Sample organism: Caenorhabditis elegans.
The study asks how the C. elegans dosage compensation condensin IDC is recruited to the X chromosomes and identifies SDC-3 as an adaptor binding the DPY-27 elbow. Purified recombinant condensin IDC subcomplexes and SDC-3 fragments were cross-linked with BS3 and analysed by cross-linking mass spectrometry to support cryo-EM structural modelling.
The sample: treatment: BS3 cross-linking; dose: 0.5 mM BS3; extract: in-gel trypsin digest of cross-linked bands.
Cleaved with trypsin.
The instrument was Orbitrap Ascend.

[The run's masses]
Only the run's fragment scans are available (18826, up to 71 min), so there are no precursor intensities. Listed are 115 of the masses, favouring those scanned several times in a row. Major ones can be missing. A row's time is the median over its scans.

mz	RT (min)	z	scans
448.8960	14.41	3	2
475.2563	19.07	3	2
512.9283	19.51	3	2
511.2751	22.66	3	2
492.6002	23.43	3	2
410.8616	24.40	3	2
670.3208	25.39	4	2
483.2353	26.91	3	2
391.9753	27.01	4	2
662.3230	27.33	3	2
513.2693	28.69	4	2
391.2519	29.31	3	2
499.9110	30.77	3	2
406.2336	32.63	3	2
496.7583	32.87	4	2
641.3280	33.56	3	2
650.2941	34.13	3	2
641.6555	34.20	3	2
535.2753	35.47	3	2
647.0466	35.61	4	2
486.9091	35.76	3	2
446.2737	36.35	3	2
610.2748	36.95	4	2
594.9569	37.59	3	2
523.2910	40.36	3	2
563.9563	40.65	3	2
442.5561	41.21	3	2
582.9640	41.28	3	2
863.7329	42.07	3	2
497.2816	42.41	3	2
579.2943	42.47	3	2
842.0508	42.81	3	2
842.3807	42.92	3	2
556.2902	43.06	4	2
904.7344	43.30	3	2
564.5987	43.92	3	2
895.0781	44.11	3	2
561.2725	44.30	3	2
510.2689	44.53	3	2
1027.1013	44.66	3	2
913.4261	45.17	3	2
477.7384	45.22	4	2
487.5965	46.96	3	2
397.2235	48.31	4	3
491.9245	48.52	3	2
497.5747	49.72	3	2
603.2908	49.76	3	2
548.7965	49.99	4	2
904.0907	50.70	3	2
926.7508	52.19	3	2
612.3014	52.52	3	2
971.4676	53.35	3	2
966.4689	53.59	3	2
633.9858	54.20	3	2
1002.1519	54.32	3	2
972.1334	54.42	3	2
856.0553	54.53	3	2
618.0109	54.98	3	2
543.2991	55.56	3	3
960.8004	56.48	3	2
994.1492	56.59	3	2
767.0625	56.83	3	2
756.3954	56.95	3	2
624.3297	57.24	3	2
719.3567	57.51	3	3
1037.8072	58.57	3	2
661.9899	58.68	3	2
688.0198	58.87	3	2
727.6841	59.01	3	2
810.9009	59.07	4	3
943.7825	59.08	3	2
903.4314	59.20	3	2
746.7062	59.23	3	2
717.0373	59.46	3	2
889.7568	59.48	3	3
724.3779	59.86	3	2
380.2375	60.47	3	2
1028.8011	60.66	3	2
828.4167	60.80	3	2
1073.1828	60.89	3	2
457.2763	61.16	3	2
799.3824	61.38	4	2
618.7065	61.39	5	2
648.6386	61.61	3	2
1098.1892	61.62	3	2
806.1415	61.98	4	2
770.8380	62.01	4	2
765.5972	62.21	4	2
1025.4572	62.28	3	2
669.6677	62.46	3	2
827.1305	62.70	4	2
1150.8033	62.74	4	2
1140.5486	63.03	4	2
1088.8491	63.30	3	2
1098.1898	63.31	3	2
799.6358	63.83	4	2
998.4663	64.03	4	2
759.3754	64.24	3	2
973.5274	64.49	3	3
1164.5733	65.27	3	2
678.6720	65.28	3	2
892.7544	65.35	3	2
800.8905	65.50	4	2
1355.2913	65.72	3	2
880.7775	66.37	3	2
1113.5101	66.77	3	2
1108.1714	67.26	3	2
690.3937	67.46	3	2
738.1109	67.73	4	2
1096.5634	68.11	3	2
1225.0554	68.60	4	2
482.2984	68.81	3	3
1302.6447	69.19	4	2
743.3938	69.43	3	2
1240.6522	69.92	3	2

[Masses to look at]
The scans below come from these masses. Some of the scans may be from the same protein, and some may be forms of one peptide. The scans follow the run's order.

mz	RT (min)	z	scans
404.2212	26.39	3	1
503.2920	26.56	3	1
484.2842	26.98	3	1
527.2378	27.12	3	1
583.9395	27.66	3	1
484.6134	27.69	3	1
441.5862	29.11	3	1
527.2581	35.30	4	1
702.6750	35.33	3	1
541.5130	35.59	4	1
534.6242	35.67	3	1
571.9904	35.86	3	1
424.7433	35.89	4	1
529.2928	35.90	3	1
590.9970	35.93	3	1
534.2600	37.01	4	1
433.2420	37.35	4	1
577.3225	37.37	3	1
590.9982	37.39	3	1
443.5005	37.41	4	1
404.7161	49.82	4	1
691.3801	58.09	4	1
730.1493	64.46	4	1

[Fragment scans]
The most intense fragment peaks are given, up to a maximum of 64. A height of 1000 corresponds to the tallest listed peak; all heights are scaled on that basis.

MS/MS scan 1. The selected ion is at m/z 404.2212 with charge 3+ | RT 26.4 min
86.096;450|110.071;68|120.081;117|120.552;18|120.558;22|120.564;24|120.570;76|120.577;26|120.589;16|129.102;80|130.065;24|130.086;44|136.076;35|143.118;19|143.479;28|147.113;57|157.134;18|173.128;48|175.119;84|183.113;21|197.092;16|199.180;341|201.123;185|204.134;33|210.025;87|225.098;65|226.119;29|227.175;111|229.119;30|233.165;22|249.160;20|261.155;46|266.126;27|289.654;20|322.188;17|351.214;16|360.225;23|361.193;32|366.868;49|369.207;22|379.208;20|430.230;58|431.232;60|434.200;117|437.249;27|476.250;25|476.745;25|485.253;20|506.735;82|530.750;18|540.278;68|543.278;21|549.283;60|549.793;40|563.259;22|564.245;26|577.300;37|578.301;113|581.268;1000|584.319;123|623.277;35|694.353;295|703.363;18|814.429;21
Sequence: none found

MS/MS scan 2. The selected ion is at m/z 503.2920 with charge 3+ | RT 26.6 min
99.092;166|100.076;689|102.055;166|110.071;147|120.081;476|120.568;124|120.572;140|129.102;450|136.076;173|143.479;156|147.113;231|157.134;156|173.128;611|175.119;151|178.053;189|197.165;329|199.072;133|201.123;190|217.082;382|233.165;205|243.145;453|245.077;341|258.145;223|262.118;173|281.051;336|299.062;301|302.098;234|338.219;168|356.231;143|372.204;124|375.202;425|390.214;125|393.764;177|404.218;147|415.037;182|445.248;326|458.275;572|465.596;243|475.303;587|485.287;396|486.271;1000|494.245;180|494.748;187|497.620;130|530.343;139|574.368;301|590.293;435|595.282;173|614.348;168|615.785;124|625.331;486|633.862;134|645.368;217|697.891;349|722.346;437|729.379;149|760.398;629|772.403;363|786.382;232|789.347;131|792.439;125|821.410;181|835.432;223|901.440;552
Sequence: IGAHIDDIVNKK[Carbamidomethyl]K
How sure: doubtful, 20%
Lower-ranked matches: IGAHIDDIVNK[Carbamidomethyl]KK - doubtful, 20%
Assigned peaks (top candidate): 147.113 (y1); 574.368 (y4); 393.764 (y6(2+)); 633.862 (y10(2+)); 697.891 (y12(2+)); 465.596 (y12(3+)); 722.346 (b7); 835.432 (b8); 129.102 (y1-H2O); 497.620 (precursor-NH3(3+)); 110.071 (imm(H))

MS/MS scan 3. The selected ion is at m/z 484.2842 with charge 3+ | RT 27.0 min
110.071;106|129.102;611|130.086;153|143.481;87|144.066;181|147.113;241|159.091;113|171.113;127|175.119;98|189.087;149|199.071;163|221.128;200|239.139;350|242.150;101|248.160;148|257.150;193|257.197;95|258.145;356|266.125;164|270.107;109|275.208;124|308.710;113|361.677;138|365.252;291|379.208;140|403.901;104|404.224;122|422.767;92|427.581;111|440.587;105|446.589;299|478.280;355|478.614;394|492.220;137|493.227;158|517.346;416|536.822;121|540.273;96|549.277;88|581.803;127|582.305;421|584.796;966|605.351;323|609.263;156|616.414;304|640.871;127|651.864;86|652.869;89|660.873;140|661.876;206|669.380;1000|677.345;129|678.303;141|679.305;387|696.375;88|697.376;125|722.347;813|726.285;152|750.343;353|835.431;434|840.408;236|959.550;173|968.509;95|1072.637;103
Sequence: IGAHIDDIVNKKK
How sure: confident, 99%
Assigned peaks: 147.113 (y1); 275.208 (y2); 517.346 (y4); 616.414 (y5); 308.710 (y5(2+)); 365.252 (y6(2+)); 422.767 (y7(2+)); 959.550 (y8); 1072.637 (y9); 536.822 (y9(2+)); 605.351 (y10(2+)); 403.901 (y10(3+)); 640.871 (y11(2+)); 427.581 (y11(3+)); 669.380 (y12(2+)); 446.589 (y12(3+)); 171.113 (b2); 242.150 (b3); 379.208 (b4); 722.347 (b7); 361.677 (b7(2+)); 835.431 (b8); 652.869 (b12(2+)); 129.102 (y1-H2O); 130.086 (y1-NH3); 257.197 (y2-H2O); 660.873 (y12-NH3(2+)); 478.280 (precursor-H2O(3+)); 478.614 (precursor-NH3(3+)); 266.125 (internal-GAH); 110.071 (imm(H))

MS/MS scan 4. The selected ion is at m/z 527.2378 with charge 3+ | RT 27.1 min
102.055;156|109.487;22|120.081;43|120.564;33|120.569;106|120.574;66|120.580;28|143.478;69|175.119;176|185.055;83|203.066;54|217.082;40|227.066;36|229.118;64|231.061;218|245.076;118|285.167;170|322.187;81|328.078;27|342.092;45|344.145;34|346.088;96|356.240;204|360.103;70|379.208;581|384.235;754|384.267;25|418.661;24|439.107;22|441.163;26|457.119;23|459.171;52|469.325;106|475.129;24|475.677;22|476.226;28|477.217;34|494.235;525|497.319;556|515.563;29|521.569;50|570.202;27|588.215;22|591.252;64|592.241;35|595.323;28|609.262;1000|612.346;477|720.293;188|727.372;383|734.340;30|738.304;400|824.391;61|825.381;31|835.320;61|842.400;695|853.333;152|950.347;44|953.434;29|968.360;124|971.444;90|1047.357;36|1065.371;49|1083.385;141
Sequence: RQVLDDDEDDGFR
How sure: confident, 99%
Assigned peaks: 175.119 (y1); 322.187 (y2); 379.208 (y3); 494.235 (y4); 609.262 (y5); 738.304 (y6); 853.333 (y7); 968.360 (y8); 1083.385 (y9); 285.167 (b2); 384.235 (b3); 497.319 (b4); 612.346 (b5); 727.372 (b6); 842.400 (b7); 971.444 (b8); 476.226 (y4-H2O); 591.252 (y5-H2O); 592.241 (y5-NH3); 720.293 (y6-H2O); 835.320 (y7-H2O); 418.661 (y7-NH3(2+)); 950.347 (y8-H2O); 475.677 (y8-H2O(2+)); 1065.371 (y9-H2O); 595.323 (b5-NH3); 824.391 (b7-H2O); 825.381 (b7-NH3); 953.434 (b8-H2O); 356.240 (a3); 469.325 (a4); 203.066 (internal-DD-CO); 217.082 (internal-DE-CO); 227.066 (internal-DE-H2O); 229.118 (internal-LD); 231.061 (internal-DD); 245.076 (internal-DE); 342.092 (internal-DDE-H2O); 344.145 (internal-LDD); 346.088 (internal-DDD); 360.103 (internal-DDE); 459.171 (internal-LDDD); 475.129 (internal-DDDE); 102.055 (imm(E)); 120.081 (imm(F))

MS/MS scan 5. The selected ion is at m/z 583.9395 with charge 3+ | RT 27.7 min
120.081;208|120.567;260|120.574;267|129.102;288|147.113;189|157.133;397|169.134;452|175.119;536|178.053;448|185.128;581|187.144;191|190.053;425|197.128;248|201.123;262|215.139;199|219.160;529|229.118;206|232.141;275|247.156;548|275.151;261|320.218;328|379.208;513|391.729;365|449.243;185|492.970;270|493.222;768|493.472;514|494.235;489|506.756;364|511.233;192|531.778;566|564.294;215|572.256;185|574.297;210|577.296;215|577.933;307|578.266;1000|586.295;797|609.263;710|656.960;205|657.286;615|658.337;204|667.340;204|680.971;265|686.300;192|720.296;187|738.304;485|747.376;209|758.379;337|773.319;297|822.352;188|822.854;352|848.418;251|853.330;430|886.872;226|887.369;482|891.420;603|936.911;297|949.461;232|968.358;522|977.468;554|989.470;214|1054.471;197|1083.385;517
Against scan 4, this peptide measures about 170.11 Da heavier. Recurring here: that scan's y1, y3, y4, y5, y6, y7, y8 and y9.
Sequence: [Acetyl]-KRQVLDDDEDDGFR
How sure: leaning, 70%
Assigned peaks: 175.119 (y1); 379.208 (y3); 494.235 (y4); 609.263 (y5); 738.304 (y6); 853.330 (y7); 968.358 (y8); 1083.385 (y9); 391.729 (b6(2+)); 449.243 (b7(2+)); 506.756 (b8(2+)); 686.300 (b11(2+)); 720.296 (y6-H2O); 577.933 (precursor-H2O(3+)); 578.266 (precursor-NH3(3+)); 120.081 (imm(F))

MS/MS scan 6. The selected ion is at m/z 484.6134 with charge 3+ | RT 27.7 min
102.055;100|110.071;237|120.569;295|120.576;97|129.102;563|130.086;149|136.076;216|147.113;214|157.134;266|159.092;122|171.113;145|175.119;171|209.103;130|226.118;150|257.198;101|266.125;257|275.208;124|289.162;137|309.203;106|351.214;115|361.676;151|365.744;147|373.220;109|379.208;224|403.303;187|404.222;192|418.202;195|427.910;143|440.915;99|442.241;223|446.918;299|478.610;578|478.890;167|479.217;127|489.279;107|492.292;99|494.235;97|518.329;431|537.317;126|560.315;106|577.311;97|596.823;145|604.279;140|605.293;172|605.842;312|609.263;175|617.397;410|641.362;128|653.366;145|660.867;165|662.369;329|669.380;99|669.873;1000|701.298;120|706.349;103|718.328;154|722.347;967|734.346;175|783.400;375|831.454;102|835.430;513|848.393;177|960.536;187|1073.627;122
Relative to scan 3, this peptide measures about 0.99 Da heavier. The peaks in common include scan 3's b2, b4, b7, b7(2+), b8, y1 and y2. Shifted by that mass, divided by the ion's charge: scan 3's b12(2+) to 653.366, y4 to 518.329, y5 to 617.397, y5(2+) to 309.203, y6(2+) to 365.744.
Sequence: IGAHIDDIVN[Deamidated]KKK
How sure: confident, 99%
Assigned peaks: 147.113 (y1); 275.208 (y2); 403.303 (y3); 518.329 (y4); 617.397 (y5); 309.203 (y5(2+)); 365.744 (y6(2+)); 960.536 (y8); 1073.627 (y9); 537.317 (y9(2+)); 605.842 (y10(2+)); 641.362 (y11(2+)); 427.910 (y11(3+)); 669.873 (y12(2+)); 446.918 (y12(3+)); 171.113 (b2); 379.208 (b4); 492.292 (b5); 722.347 (b7); 361.676 (b7(2+)); 835.430 (b8); 653.366 (b12(2+)); 129.102 (y1-H2O); 130.086 (y1-NH3); 257.198 (y2-H2O); 660.867 (y12-H2O(2+)); 351.214 (a4); 478.610 (precursor-H2O(3+)); 209.103 (internal-AH); 266.125 (internal-GAH); 110.071 (imm(H))

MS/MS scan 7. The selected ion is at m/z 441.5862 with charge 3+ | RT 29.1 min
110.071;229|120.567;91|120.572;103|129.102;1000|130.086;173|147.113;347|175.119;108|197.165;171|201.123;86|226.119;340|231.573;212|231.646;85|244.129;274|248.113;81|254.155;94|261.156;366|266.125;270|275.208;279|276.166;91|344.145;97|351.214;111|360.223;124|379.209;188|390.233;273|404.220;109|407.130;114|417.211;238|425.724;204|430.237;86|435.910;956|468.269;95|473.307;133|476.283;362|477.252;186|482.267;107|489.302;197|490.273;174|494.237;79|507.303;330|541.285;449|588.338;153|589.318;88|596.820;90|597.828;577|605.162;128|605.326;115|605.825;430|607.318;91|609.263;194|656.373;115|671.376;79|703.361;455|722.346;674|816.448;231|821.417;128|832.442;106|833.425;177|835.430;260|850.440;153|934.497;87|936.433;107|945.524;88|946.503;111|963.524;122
Sequence: KIGAHIDDIVNK
How sure: confident, 99%
Assigned peaks: 147.113 (y1); 261.156 (y2); 360.223 (y3); 473.307 (y4); 588.338 (y5); 703.361 (y6); 816.448 (y7); 477.252 (y8(2+)); 541.285 (y10(2+)); 597.828 (y11(2+)); 507.303 (b5); 254.155 (b5(2+)); 850.440 (b8); 425.724 (b8(2+)); 963.524 (b9); 482.267 (b9(2+)); 129.102 (y1-H2O); 130.086 (y1-NH3); 244.129 (y2-NH3); 589.318 (y11-NH3(2+)); 490.273 (b5-NH3); 417.211 (b8-NH3(2+)); 946.503 (b9-NH3); 435.910 (precursor-NH3(3+)); 266.125 (internal-GAH); 344.145 (internal-IDD); 379.209 (internal-IGAH); 110.071 (imm(H))

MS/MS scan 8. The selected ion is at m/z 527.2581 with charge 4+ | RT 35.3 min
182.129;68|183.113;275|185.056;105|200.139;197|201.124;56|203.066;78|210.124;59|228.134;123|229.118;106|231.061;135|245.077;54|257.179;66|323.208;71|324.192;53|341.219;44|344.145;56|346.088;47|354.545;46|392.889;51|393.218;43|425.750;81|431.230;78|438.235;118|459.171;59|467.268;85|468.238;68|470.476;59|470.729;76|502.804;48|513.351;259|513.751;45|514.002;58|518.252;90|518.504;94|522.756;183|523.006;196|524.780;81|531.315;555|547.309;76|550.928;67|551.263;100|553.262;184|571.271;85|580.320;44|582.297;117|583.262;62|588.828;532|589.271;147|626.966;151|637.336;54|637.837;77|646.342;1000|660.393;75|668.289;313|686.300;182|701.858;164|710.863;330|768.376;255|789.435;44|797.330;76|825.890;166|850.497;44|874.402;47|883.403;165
Sequence: QVLDDDEDDGFRSTPLRK
How sure: confident, 99%
Assigned peaks: 513.351 (y4); 257.179 (y4(2+)); 502.804 (y8(2+)); 531.315 (y9(2+)); 354.545 (y9(3+)); 588.828 (y10(2+)); 392.889 (y10(3+)); 646.342 (y11(2+)); 431.230 (y11(3+)); 710.863 (y12(2+)); 768.376 (y13(2+)); 825.890 (y14(2+)); 550.928 (y14(3+)); 883.403 (y15(2+)); 589.271 (y15(3+)); 626.966 (y16(3+)); 470.476 (y16(4+)); 228.134 (b2); 341.219 (b3); 571.271 (b5); 686.300 (b6); 797.330 (b14(2+)); 580.320 (y10-NH3(2+)); 637.336 (y11-H2O(2+)); 701.858 (y12-H2O(2+)); 874.402 (y15-H2O(2+)); 210.124 (b2-H2O); 323.208 (b3-H2O); 324.192 (b3-NH3); 438.235 (b4-H2O); 553.262 (b5-H2O); 668.289 (b6-H2O); 200.139 (a2); 522.756 (precursor-H2O(4+)); 523.006 (precursor-NH3(4+)); 201.124 (internal-LD-CO); 203.066 (internal-DD-CO); 229.118 (internal-LD); 231.061 (internal-DD); 245.077 (internal-DE); 344.145 (internal-LDD); 346.088 (internal-DDD); 459.171 (internal-LDDD); 470.729 (y16(4+) isotope); 551.263 (y14(3+) isotope); 637.837 (y11-H2O(2+) isotope)

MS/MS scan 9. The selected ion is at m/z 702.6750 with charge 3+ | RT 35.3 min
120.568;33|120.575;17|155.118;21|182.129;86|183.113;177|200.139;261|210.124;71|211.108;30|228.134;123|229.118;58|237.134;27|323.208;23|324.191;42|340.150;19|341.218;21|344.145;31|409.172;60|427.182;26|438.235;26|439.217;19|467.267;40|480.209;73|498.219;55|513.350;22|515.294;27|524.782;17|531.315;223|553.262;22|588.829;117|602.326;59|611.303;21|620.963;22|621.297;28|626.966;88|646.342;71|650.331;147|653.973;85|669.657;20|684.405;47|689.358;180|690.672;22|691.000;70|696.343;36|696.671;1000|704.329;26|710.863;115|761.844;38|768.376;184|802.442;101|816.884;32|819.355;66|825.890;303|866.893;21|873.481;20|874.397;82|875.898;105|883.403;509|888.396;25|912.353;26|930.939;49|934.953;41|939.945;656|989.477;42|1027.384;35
The same neutral mass as scan 8, in a different charge state and at about the same time. The peaks in common include that scan's y9(2+), y10(2+), y11(2+), y12(2+), y13(2+), y14(2+), y15(2+) and y16(3+).
Sequence: QVLDDDEDDGFRSTPLRK
How sure: confident, 99%
Assigned peaks: 513.350 (y4); 531.315 (y9(2+)); 588.829 (y10(2+)); 646.342 (y11(2+)); 710.863 (y12(2+)); 768.376 (y13(2+)); 825.890 (y14(2+)); 883.403 (y15(2+)); 939.945 (y16(2+)); 626.966 (y16(3+)); 989.477 (y17(2+)); 228.134 (b2); 341.218 (b3); 684.405 (y6-NH3); 816.884 (y14-H2O(2+)); 874.397 (y15-H2O(2+)); 930.939 (y16-H2O(2+)); 210.124 (b2-H2O); 211.108 (b2-NH3); 323.208 (b3-H2O); 324.191 (b3-NH3); 438.235 (b4-H2O); 439.217 (b4-NH3); 553.262 (b5-H2O); 912.353 (b8-H2O); 1027.384 (b9-H2O); 200.139 (a2); 696.671 (precursor-H2O(3+)); 229.118 (internal-LD); 344.145 (internal-LDD)

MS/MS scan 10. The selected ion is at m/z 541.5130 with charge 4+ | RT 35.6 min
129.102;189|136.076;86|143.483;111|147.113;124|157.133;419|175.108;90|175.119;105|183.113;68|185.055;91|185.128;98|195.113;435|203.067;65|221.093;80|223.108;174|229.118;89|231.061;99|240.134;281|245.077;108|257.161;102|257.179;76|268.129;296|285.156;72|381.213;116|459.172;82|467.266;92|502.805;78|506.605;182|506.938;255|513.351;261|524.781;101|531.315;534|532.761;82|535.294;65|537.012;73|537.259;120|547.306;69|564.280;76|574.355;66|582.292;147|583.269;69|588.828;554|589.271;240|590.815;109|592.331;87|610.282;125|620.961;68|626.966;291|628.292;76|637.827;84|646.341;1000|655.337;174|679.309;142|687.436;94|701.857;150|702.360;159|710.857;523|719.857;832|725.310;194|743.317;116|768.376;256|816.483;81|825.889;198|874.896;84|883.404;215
Against scan 8, the neutral mass is about 57.02 Da heavier. The peaks in common include scan 8's y10(2+), y11(2+), y12(2+), y13(2+), y14(2+), y15(2+), y15(3+) and y16(3+). Shifted by that mass: scan 8's b2 to 285.156, b5 to 628.292, b6 to 743.317.
Sequence: [Carbamidomethyl]-QVLDDDEDDGFRSTPLRK
How sure: tentative, 60%
Assigned peaks: 147.113 (y1); 513.351 (y4); 257.179 (y4(2+)); 502.805 (y8(2+)); 531.315 (y9(2+)); 588.828 (y10(2+)); 646.341 (y11(2+)); 710.857 (y12(2+)); 768.376 (y13(2+)); 825.889 (y14(2+)); 883.404 (y15(2+)); 589.271 (y15(3+)); 626.966 (y16(3+)); 285.156 (b2); 628.292 (b5); 743.317 (b6); 129.102 (y1-H2O); 637.827 (y11-NH3(2+)); 701.857 (y12-H2O(2+)); 874.896 (y15-NH3(2+)); 268.129 (b2-NH3); 381.213 (b3-NH3); 610.282 (b5-H2O); 725.310 (b6-H2O); 257.161 (a2); 537.012 (precursor-H2O(4+)); 537.259 (precursor-NH3(4+)); 203.067 (internal-DD-CO); 229.118 (internal-LD); 231.061 (internal-DD); 245.077 (internal-DE); 459.172 (internal-LDDD); 702.360 (y12-H2O(2+) isotope)

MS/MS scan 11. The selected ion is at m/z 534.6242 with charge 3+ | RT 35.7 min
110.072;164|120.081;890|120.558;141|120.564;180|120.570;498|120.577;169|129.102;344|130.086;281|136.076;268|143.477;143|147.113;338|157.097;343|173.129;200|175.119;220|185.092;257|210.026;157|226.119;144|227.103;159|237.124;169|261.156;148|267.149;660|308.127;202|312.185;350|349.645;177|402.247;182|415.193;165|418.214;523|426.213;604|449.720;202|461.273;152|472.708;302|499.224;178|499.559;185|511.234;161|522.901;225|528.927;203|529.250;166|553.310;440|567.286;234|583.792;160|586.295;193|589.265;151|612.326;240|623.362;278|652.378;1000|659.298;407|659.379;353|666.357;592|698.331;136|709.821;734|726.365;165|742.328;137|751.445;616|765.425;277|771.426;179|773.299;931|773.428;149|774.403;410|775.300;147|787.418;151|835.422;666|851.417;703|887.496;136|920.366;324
Sequence: IRPADVVPETIM[Dioxidation]TK
How sure: tentative, 40%
Assigned peaks: 147.113 (y1); 851.417 (y7); 426.213 (y7(2+)); 553.310 (b5); 652.378 (b6); 751.445 (b7); 129.102 (y1-H2O); 130.086 (y1-NH3); 175.119 (b3-H2O(2+))

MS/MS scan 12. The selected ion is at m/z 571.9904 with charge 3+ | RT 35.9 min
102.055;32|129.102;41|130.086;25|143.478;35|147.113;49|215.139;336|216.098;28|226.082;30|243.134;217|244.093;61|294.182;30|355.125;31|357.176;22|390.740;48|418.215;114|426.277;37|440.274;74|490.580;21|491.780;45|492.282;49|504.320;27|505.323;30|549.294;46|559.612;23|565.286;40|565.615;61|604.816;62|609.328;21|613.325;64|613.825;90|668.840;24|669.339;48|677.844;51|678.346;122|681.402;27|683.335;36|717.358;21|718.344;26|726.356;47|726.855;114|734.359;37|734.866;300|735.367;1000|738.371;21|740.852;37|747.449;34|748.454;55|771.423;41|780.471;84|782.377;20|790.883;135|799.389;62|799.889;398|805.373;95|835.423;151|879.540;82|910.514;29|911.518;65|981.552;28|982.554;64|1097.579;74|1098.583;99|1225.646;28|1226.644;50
Sequence: KIRPADVVPETIM[Oxidation]TK
How sure: fairly confident, 90%
Assigned peaks: 147.113 (y1); 609.328 (y5); 738.371 (y6); 835.423 (y7); 418.215 (y7(2+)); 681.402 (b6); 780.471 (b7); 390.740 (b7(2+)); 879.540 (b8); 440.274 (b8(2+)); 129.102 (y1-H2O); 130.086 (y1-NH3); 771.423 (y7-CH4SO); 102.055 (imm(E))
Probable second peptide in the scan: LENEQDAYSRPLFK (3+, m/z 570.62): 243.134 (b2); 294.182 (y2); 357.176 (b3); 504.320 (y4); 747.449 (y6); 910.514 (y7); 981.552 (y8)

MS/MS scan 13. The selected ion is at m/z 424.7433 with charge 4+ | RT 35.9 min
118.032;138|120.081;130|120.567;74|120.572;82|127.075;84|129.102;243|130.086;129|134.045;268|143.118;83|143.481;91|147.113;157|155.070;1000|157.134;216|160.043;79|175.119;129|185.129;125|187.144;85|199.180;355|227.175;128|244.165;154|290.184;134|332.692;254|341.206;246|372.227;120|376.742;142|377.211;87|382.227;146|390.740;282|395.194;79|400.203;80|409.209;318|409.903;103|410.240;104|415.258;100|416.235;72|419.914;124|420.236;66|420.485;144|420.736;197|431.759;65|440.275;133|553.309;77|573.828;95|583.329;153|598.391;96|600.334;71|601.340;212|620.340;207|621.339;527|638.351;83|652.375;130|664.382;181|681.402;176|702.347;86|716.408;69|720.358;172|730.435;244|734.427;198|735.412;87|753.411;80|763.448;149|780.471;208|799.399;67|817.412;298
Sequence: KIRPADVVPET[Dehydrated]IM[Oxidation]TK
How sure: doubtful, 25%
Lower-ranked matches: KIRPADVVPE[Dehydrated]TIM[Oxidation]TK - doubtful, 10%
Assigned peaks (top candidate): 147.113 (y1); 395.194 (y3); 720.358 (y6); 817.412 (y7); 409.209 (y7(2+)); 681.402 (b6); 341.206 (b6(2+)); 780.471 (b7); 390.740 (b7(2+)); 440.275 (b8(2+)); 129.102 (y1-H2O); 130.086 (y1-NH3); 702.347 (y6-H2O); 753.411 (y7-CH4SO); 799.399 (y7-H2O); 377.211 (y7-CH4SO(2+)); 400.203 (y7-H2O(2+)); 664.382 (b6-NH3); 332.692 (b6-NH3(2+)); 763.448 (b7-NH3); 382.227 (b7-NH3(2+)); 431.759 (b8-NH3(2+)); 420.236 (precursor-H2O(4+)); 420.485 (precursor-NH3(4+)); 420.736 (precursor-NH3(4+) isotope)

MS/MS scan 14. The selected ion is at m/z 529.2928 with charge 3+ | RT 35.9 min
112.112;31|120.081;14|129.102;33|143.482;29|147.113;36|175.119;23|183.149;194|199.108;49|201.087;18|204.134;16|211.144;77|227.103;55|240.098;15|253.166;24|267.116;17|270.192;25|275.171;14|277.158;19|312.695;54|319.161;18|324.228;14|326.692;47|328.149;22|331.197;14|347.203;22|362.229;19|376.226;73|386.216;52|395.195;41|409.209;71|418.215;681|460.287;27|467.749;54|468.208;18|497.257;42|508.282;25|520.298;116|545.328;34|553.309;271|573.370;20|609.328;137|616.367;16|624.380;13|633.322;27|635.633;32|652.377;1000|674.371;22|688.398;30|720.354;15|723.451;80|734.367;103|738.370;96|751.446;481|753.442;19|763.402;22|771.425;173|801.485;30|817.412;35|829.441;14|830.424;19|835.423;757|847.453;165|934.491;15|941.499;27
Compared with scan 12, this peptide measures about 128.09 Da lighter. Shared peaks include that scan's y1, y5, y6, y7 and y7(2+). Shifted by that mass, divided by the ion's charge: that scan's b6 to 553.309 (b5 here), b7 to 652.377 (b6 here), b7(2+) to 326.692 (b6(2+) here), b8 to 751.446 (b7 here), b8(2+) to 376.226 (b7(2+) here).
Sequence: IRPADVVPETIM[Oxidation]TK
How sure: confident, 99%
Assigned peaks: 147.113 (y1); 395.195 (y3); 508.282 (y4); 609.328 (y5); 738.370 (y6); 835.423 (y7); 418.215 (y7(2+)); 934.491 (y8); 467.749 (y8(2+)); 270.192 (b2); 553.309 (b5); 277.158 (b5(2+)); 652.377 (b6); 326.692 (b6(2+)); 751.446 (b7); 376.226 (b7(2+)); 129.102 (y1-H2O); 331.197 (y3-CH4SO); 545.328 (y5-CH4SO); 674.371 (y6-CH4SO); 720.354 (y6-H2O); 771.425 (y7-CH4SO); 817.412 (y7-H2O); 386.216 (y7-CH4SO(2+)); 409.209 (y7-H2O(2+)); 253.166 (b2-NH3); 175.119 (b3-H2O(2+)); 624.380 (a6); 723.451 (a7); 199.108 (internal-PE-CO); 227.103 (internal-PE); 328.149 (internal-PET)

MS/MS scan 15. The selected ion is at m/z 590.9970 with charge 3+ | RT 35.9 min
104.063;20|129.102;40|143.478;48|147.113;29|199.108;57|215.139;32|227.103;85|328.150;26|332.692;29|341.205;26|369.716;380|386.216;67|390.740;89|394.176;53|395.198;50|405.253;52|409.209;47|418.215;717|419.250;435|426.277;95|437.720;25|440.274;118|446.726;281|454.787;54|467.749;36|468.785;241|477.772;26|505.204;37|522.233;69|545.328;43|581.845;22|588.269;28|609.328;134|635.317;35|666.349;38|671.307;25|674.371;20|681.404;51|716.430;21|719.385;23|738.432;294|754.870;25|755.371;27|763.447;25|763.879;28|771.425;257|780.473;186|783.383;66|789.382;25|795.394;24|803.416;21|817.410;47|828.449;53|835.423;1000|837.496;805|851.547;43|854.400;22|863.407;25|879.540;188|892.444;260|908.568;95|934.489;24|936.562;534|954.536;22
Sequence: K[Carbamidomethyl]IRPADVVPETIM[Oxidation]TK
How sure: doubtful, 15%
Lower-ranked matches: KIRPAD[Carbamidomethyl]VVPETIM[Oxidation]TK - doubtful, 15%; [Carbamidomethyl]-KIRPADVVPETIM[Oxidation]TK - doubtful, 5%
Assigned peaks (top candidate): 147.113 (y1); 395.198 (y3); 609.328 (y5); 835.423 (y7); 418.215 (y7(2+)); 934.489 (y8); 467.749 (y8(2+)); 738.432 (b6); 369.716 (b6(2+)); 837.496 (b7); 419.250 (b7(2+)); 936.562 (b8); 468.785 (b8(2+)); 129.102 (y1-H2O); 545.328 (y5-CH4SO); 674.371 (y6-CH4SO); 771.425 (y7-CH4SO); 817.410 (y7-H2O); 386.216 (y7-CH4SO(2+)); 409.209 (y7-H2O(2+)); 908.568 (a8); 199.108 (internal-PE-CO); 215.139 (internal-TI); 227.103 (internal-PE); 328.150 (internal-PET); 588.269 (internal-PETIM[Oxidation])

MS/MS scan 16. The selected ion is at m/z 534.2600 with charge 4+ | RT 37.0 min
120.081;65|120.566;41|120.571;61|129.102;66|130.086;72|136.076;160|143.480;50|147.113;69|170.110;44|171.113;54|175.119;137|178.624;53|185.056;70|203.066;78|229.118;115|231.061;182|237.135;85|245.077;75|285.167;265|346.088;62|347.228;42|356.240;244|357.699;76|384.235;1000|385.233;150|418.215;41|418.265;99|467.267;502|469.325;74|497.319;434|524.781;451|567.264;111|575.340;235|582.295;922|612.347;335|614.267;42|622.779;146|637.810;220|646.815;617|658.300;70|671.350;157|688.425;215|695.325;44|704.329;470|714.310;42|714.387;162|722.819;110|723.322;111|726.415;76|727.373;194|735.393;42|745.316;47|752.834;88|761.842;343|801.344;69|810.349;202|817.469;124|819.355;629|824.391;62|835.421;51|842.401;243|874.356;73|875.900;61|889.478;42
Compared with scan 4, the neutral mass is about 554.32 Da heavier. Recurring here: scan 4's b2, b3, b4, b5, b6, b7 and y1.
Sequence: RQVLDDDEDDGFRSTPLR
How sure: confident, 99%
Assigned peaks: 175.119 (y1); 467.267 (y8(2+)); 524.781 (y9(2+)); 582.295 (y10(2+)); 646.815 (y11(2+)); 704.329 (y12(2+)); 761.842 (y13(2+)); 819.355 (y14(2+)); 875.900 (y15(2+)); 285.167 (b2); 384.235 (b3); 497.319 (b4); 612.347 (b5); 727.373 (b6); 842.401 (b7); 637.810 (y11-H2O(2+)); 695.325 (y12-H2O(2+)); 752.834 (y13-H2O(2+)); 810.349 (y14-H2O(2+)); 824.391 (b7-H2O); 356.240 (a3); 469.325 (a4); 203.066 (internal-DD-CO); 229.118 (internal-LD); 231.061 (internal-DD); 245.077 (internal-DE); 346.088 (internal-DDD); 120.081 (imm(F))

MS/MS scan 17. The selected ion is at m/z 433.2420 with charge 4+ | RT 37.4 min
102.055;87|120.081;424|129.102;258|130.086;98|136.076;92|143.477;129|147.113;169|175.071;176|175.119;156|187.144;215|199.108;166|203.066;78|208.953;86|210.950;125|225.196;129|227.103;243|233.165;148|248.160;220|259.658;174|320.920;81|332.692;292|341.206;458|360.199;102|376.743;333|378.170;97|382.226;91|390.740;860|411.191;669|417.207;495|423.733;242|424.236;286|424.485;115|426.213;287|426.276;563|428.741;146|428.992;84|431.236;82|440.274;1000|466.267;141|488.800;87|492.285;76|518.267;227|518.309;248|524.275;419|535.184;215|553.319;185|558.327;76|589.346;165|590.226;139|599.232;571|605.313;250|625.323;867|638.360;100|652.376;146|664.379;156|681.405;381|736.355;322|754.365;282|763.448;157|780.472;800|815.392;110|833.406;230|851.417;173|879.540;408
Against scan 12, the neutral mass is about 15.99 Da heavier. The peaks in common include that scan's b6, b7, b7(2+), b8, b8(2+) and y1. Moved by the same mass, divided by the ion's charge: scan 12's y5 to 625.323, y6 to 754.365, y7 to 851.417, y7(2+) to 426.213.
Sequence: KIRPADVVPETIM[Dioxidation]TK
How sure: fairly confident, 90%
Assigned peaks: 147.113 (y1); 248.160 (y2); 411.191 (y3); 524.275 (y4); 625.323 (y5); 754.365 (y6); 851.417 (y7); 426.213 (y7(2+)); 681.405 (b6); 341.206 (b6(2+)); 780.472 (b7); 390.740 (b7(2+)); 879.540 (b8); 440.274 (b8(2+)); 488.800 (b9(2+)); 553.319 (b10(2+)); 129.102 (y1-H2O); 130.086 (y1-NH3); 736.355 (y6-H2O); 833.406 (y7-H2O); 417.207 (y7-H2O(2+)); 664.379 (b6-NH3); 332.692 (b6-NH3(2+)); 763.448 (b7-NH3); 382.226 (b7-NH3(2+)); 428.741 (precursor-H2O(4+)); 199.108 (internal-PE-CO); 227.103 (internal-PE); 378.170 (internal-TIM[Dioxidation]); 102.055 (imm(E)); 428.992 (precursor-H2O(4+) isotope)

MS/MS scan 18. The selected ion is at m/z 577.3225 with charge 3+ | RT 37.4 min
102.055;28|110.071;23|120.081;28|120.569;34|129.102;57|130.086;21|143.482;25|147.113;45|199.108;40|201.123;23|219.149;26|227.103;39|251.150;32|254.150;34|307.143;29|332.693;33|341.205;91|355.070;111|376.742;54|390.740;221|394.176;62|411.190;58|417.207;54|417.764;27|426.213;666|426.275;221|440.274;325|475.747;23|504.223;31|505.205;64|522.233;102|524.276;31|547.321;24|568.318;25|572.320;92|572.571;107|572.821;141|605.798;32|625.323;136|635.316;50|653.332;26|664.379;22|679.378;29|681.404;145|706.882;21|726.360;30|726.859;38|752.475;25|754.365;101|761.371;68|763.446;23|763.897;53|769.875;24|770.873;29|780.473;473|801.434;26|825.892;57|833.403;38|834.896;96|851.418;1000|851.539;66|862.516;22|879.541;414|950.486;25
Same neutral mass as scan 17, at another charge and at about the same time. The peaks in common include scan 17's b8(2+), y1, y3, y4, y5, y6, y7 and y7(2+).
Sequence: KIRPADVVPETIM[Dioxidation]TK
How sure: fairly confident, 90%
Assigned peaks: 147.113 (y1); 411.190 (y3); 524.276 (y4); 625.323 (y5); 754.365 (y6); 851.418 (y7); 426.213 (y7(2+)); 950.486 (y8); 475.747 (y8(2+)); 801.434 (y14(2+)); 681.404 (b6); 341.205 (b6(2+)); 780.473 (b7); 390.740 (b7(2+)); 879.541 (b8); 440.274 (b8(2+)); 129.102 (y1-H2O); 130.086 (y1-NH3); 833.403 (y7-H2O); 417.207 (y7-H2O(2+)); 664.379 (b6-NH3); 332.693 (b6-NH3(2+)); 763.446 (b7-NH3); 862.516 (b8-NH3); 752.475 (a7); 199.108 (internal-PE-CO); 227.103 (internal-PE); 102.055 (imm(E))

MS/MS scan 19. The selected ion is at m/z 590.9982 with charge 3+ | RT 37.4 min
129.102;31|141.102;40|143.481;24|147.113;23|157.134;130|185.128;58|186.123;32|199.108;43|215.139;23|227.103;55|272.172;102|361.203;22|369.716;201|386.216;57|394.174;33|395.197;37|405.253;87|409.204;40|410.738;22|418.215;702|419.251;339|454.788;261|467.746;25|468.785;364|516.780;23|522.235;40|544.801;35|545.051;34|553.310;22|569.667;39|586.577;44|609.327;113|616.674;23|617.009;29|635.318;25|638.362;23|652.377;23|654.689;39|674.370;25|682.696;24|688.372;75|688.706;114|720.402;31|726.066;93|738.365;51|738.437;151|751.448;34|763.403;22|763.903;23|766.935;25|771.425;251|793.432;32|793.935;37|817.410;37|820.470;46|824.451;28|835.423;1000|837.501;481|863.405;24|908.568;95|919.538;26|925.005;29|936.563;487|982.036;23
Against scan 12, this peptide measures about 57.02 Da heavier. Recurring here: scan 12's y1, y5, y6, y7 and y7(2+). Moved by the same mass, divided by the ion's charge: scan 12's b7 to 837.501, b7(2+) to 419.251, b8 to 936.563, b8(2+) to 468.785.
Sequence: K[Carbamidomethyl]IRPADVVPETIM[Oxidation]TK
How sure: tentative, 60%
Lower-ranked matches: [Carbamidomethyl]-KIRPADVVPETIM[Oxidation]TK - doubtful, 30%
Assigned peaks (top candidate): 147.113 (y1); 395.197 (y3); 609.327 (y5); 738.365 (y6); 835.423 (y7); 418.215 (y7(2+)); 467.746 (y8(2+)); 793.432 (y14(2+)); 369.716 (b6(2+)); 837.501 (b7); 419.251 (b7(2+)); 936.563 (b8); 468.785 (b8(2+)); 129.102 (y1-H2O); 674.370 (y6-CH4SO); 771.425 (y7-CH4SO); 817.410 (y7-H2O); 386.216 (y7-CH4SO(2+)); 141.102 (b2-H2O(2+)); 361.203 (b6-NH3(2+)); 820.470 (b7-NH3); 410.738 (b7-NH3(2+)); 919.538 (b8-NH3); 908.568 (a8); 569.667 (precursor-CH4SO(3+)); 199.108 (internal-PE-CO); 215.139 (internal-TI); 227.103 (internal-PE); 793.935 (y14(2+) isotope)

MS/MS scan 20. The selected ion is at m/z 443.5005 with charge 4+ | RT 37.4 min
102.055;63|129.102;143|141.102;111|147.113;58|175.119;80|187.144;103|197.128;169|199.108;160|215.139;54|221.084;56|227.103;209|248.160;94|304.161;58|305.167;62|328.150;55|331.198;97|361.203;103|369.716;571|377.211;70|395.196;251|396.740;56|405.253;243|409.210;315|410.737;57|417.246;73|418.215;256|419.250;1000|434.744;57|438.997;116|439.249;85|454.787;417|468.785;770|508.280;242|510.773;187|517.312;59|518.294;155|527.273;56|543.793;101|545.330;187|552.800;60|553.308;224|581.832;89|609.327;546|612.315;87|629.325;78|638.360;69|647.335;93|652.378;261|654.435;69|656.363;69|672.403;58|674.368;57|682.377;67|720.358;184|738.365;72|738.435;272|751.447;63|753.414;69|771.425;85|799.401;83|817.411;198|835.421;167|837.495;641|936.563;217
Sequence: K[Carbamidomethyl]IRPADVVPETIM[Oxidation]TK
How sure: doubtful, 30%
Lower-ranked matches: [Carbamidomethyl]-KIRPADVVPETIM[Oxidation]TK - doubtful, 20%; KIRPAD[Carbamidomethyl]VVPETIM[Oxidation]TK - doubtful, 15%
Assigned peaks (top candidate): 147.113 (y1); 248.160 (y2); 395.196 (y3); 508.280 (y4); 609.327 (y5); 305.167 (y5(2+)); 738.365 (y6); 835.421 (y7); 418.215 (y7(2+)); 369.716 (b6(2+)); 837.495 (b7); 419.250 (b7(2+)); 936.563 (b8); 468.785 (b8(2+)); 517.312 (b9(2+)); 581.832 (b10(2+)); 129.102 (y1-H2O); 331.198 (y3-CH4SO); 545.330 (y5-CH4SO); 674.368 (y6-CH4SO); 720.358 (y6-H2O); 771.425 (y7-CH4SO); 817.411 (y7-H2O); 409.210 (y7-H2O(2+)); 141.102 (b2-H2O(2+)); 361.203 (b6-NH3(2+)); 410.737 (b7-NH3(2+)); 753.414 (b13-H2O(2+)); 438.997 (precursor-H2O(4+)); 187.144 (internal-TI-CO); 197.128 (internal-VP); 199.108 (internal-PE-CO); 215.139 (internal-TI); 227.103 (internal-PE); 328.150 (internal-PET); 102.055 (imm(E)); 439.249 (precursor-H2O(4+) isotope)

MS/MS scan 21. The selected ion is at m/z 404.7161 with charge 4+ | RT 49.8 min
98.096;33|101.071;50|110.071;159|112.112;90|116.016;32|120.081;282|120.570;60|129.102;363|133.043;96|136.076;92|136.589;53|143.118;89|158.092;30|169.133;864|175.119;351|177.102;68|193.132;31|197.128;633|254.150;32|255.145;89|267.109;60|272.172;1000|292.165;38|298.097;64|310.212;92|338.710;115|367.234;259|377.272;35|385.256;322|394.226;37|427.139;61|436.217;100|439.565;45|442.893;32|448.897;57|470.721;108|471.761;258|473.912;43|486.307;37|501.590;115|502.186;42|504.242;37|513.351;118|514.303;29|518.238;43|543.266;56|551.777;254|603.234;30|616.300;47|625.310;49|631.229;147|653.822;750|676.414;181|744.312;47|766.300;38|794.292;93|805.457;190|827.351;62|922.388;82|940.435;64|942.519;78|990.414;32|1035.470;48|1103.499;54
Sequence: VLAESSSSNPMKLPR
How sure: fairly confident, 90%
Assigned peaks: 175.119 (y1); 272.172 (y2); 136.589 (y2(2+)); 385.256 (y3); 193.132 (y3(2+)); 513.351 (y4); 942.519 (y8); 471.761 (y8(2+)); 1103.499 (b11); 616.300 (b12(2+)); 158.092 (y1-NH3); 255.145 (y2-NH3)

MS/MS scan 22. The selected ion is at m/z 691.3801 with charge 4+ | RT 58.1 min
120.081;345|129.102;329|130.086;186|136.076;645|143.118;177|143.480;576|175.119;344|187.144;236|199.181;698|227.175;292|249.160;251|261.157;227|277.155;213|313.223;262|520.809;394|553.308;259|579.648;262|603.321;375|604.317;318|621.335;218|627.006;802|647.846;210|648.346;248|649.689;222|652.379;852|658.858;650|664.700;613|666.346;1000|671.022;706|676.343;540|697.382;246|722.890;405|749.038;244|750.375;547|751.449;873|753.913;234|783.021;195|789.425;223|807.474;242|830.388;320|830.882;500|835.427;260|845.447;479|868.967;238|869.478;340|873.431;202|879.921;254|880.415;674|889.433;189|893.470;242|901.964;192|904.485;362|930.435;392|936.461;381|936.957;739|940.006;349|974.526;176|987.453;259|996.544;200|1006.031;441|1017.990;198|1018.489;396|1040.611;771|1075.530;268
Sequence: IRPADVVPETIM[Oxidation]TKIGAHIDDIVNK picked at isotope +1
How sure: tentative, 55%
Assigned peaks: 261.157 (y2); 1006.031 (y18(2+)); 671.022 (y18(3+)); 553.308 (b5); 277.155 (b5(2+)); 652.379 (b6); 751.449 (b7); 869.478 (b16(2+)); 129.102 (y1-H2O); 130.086 (y1-NH3); 175.119 (b3-H2O(2+))

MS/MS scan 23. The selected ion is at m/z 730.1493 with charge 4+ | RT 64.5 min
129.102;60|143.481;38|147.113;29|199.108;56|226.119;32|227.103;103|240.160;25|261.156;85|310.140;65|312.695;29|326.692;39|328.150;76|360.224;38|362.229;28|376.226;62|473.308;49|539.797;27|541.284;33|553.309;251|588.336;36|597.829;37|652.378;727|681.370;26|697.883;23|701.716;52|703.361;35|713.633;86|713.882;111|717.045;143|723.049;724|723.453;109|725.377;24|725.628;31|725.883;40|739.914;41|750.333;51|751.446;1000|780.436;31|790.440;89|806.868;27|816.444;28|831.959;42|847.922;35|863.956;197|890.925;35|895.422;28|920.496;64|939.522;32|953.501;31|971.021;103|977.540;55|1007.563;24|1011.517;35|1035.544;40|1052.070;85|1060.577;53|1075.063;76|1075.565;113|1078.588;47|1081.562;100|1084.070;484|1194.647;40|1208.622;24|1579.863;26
Sequence: IRPADVVPETIM[Oxidation]TK[Formyl]IGAHIDDIVNKK
How sure: doubtful, 30%
Assigned peaks: 147.113 (y1); 739.914 (y13(2+)); 1579.863 (y14); 790.440 (y14(2+)); 863.956 (y15(2+)); 920.496 (y16(2+)); 971.021 (y17(2+)); 1035.544 (y18(2+)); 1084.070 (y19(2+)); 723.049 (y19(3+)); 553.309 (b5); 652.378 (b6); 326.692 (b6(2+)); 751.446 (b7); 376.226 (b7(2+)); 977.540 (b9); 1078.588 (b10); 539.797 (b10(2+)); 129.102 (y1-H2O); 831.959 (y15-CH4SO(2+)); 1052.070 (y19-CH4SO(2+)); 1075.063 (y19-H2O(2+)); 1075.565 (y19-NH3(2+)); 1060.577 (b10-H2O); 723.453 (a7); 725.883 (precursor-NH3(4+)); 199.108 (internal-PE-CO); 227.103 (internal-PE); 310.140 (internal-PET-H2O); 328.150 (internal-PET)

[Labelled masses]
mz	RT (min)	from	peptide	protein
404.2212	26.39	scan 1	unlabelled	-
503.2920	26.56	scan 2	IGAHIDDIVNKK[Carbamidomethyl]K (only a guess)	dpy-26, if the peptide is right
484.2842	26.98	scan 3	IGAHIDDIVNKKK	dpy-26
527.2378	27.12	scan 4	RQVLDDDEDDGFR	dpy-26
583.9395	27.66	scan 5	[Acetyl]-KRQVLDDDEDDGFR (uncertain)	dpy-26, if the peptide is right
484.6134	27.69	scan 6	IGAHIDDIVN[Deamidated]KKK	dpy-26
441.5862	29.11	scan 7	KIGAHIDDIVNK	dpy-26
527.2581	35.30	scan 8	QVLDDDEDDGFRSTPLRK	dpy-26
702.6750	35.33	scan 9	QVLDDDEDDGFRSTPLRK	dpy-26
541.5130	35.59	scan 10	[Carbamidomethyl]-QVLDDDEDDGFRSTPLRK (uncertain)	dpy-26, if the peptide is right
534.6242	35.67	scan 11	IRPADVVPETIM[Dioxidation]TK (only a guess)	dpy-26, if the peptide is right
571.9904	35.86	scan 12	KIRPADVVPETIM[Oxidation]TK	dpy-26
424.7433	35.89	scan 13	KIRPADVVPET[Dehydrated]IM[Oxidation]TK (only a guess)	dpy-26, if the peptide is right
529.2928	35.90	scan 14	IRPADVVPETIM[Oxidation]TK	dpy-26
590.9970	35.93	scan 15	K[Carbamidomethyl]IRPADVVPETIM[Oxidation]TK (only a guess)	dpy-26, if the peptide is right
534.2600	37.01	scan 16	RQVLDDDEDDGFRSTPLR	dpy-26
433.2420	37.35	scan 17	KIRPADVVPETIM[Dioxidation]TK	dpy-26
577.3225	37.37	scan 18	KIRPADVVPETIM[Dioxidation]TK	dpy-26
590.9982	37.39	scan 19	K[Carbamidomethyl]IRPADVVPETIM[Oxidation]TK (site uncertain)	dpy-26
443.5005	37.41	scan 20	K[Carbamidomethyl]IRPADVVPETIM[Oxidation]TK (only a guess)	dpy-26, if the peptide is right
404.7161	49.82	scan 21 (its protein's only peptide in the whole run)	VLAESSSSNPMKLPR	lrp-2 (rests on one peptide)
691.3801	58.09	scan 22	IRPADVVPETIM[Oxidation]TKIGAHIDDIVNK picked at isotope +1 (uncertain)	dpy-26, if the peptide is right
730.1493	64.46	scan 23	IRPADVVPETIM[Oxidation]TK[Formyl]IGAHIDDIVNKK (only a guess)	dpy-26, if the peptide is right

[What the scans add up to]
- Scans 3, 4, 6, 7, 8, 9, 12, 14, 16, 17, 18 and 19: 7 peptides of Condensin complex subunit dpy-26 (dpy-26, G5EGE9). These scans cover residues 15-33 and 39-66 of its 1263 residues. Scans 2, 5, 10, 11, 13, 15, 20, 22 and 23 may belong here too.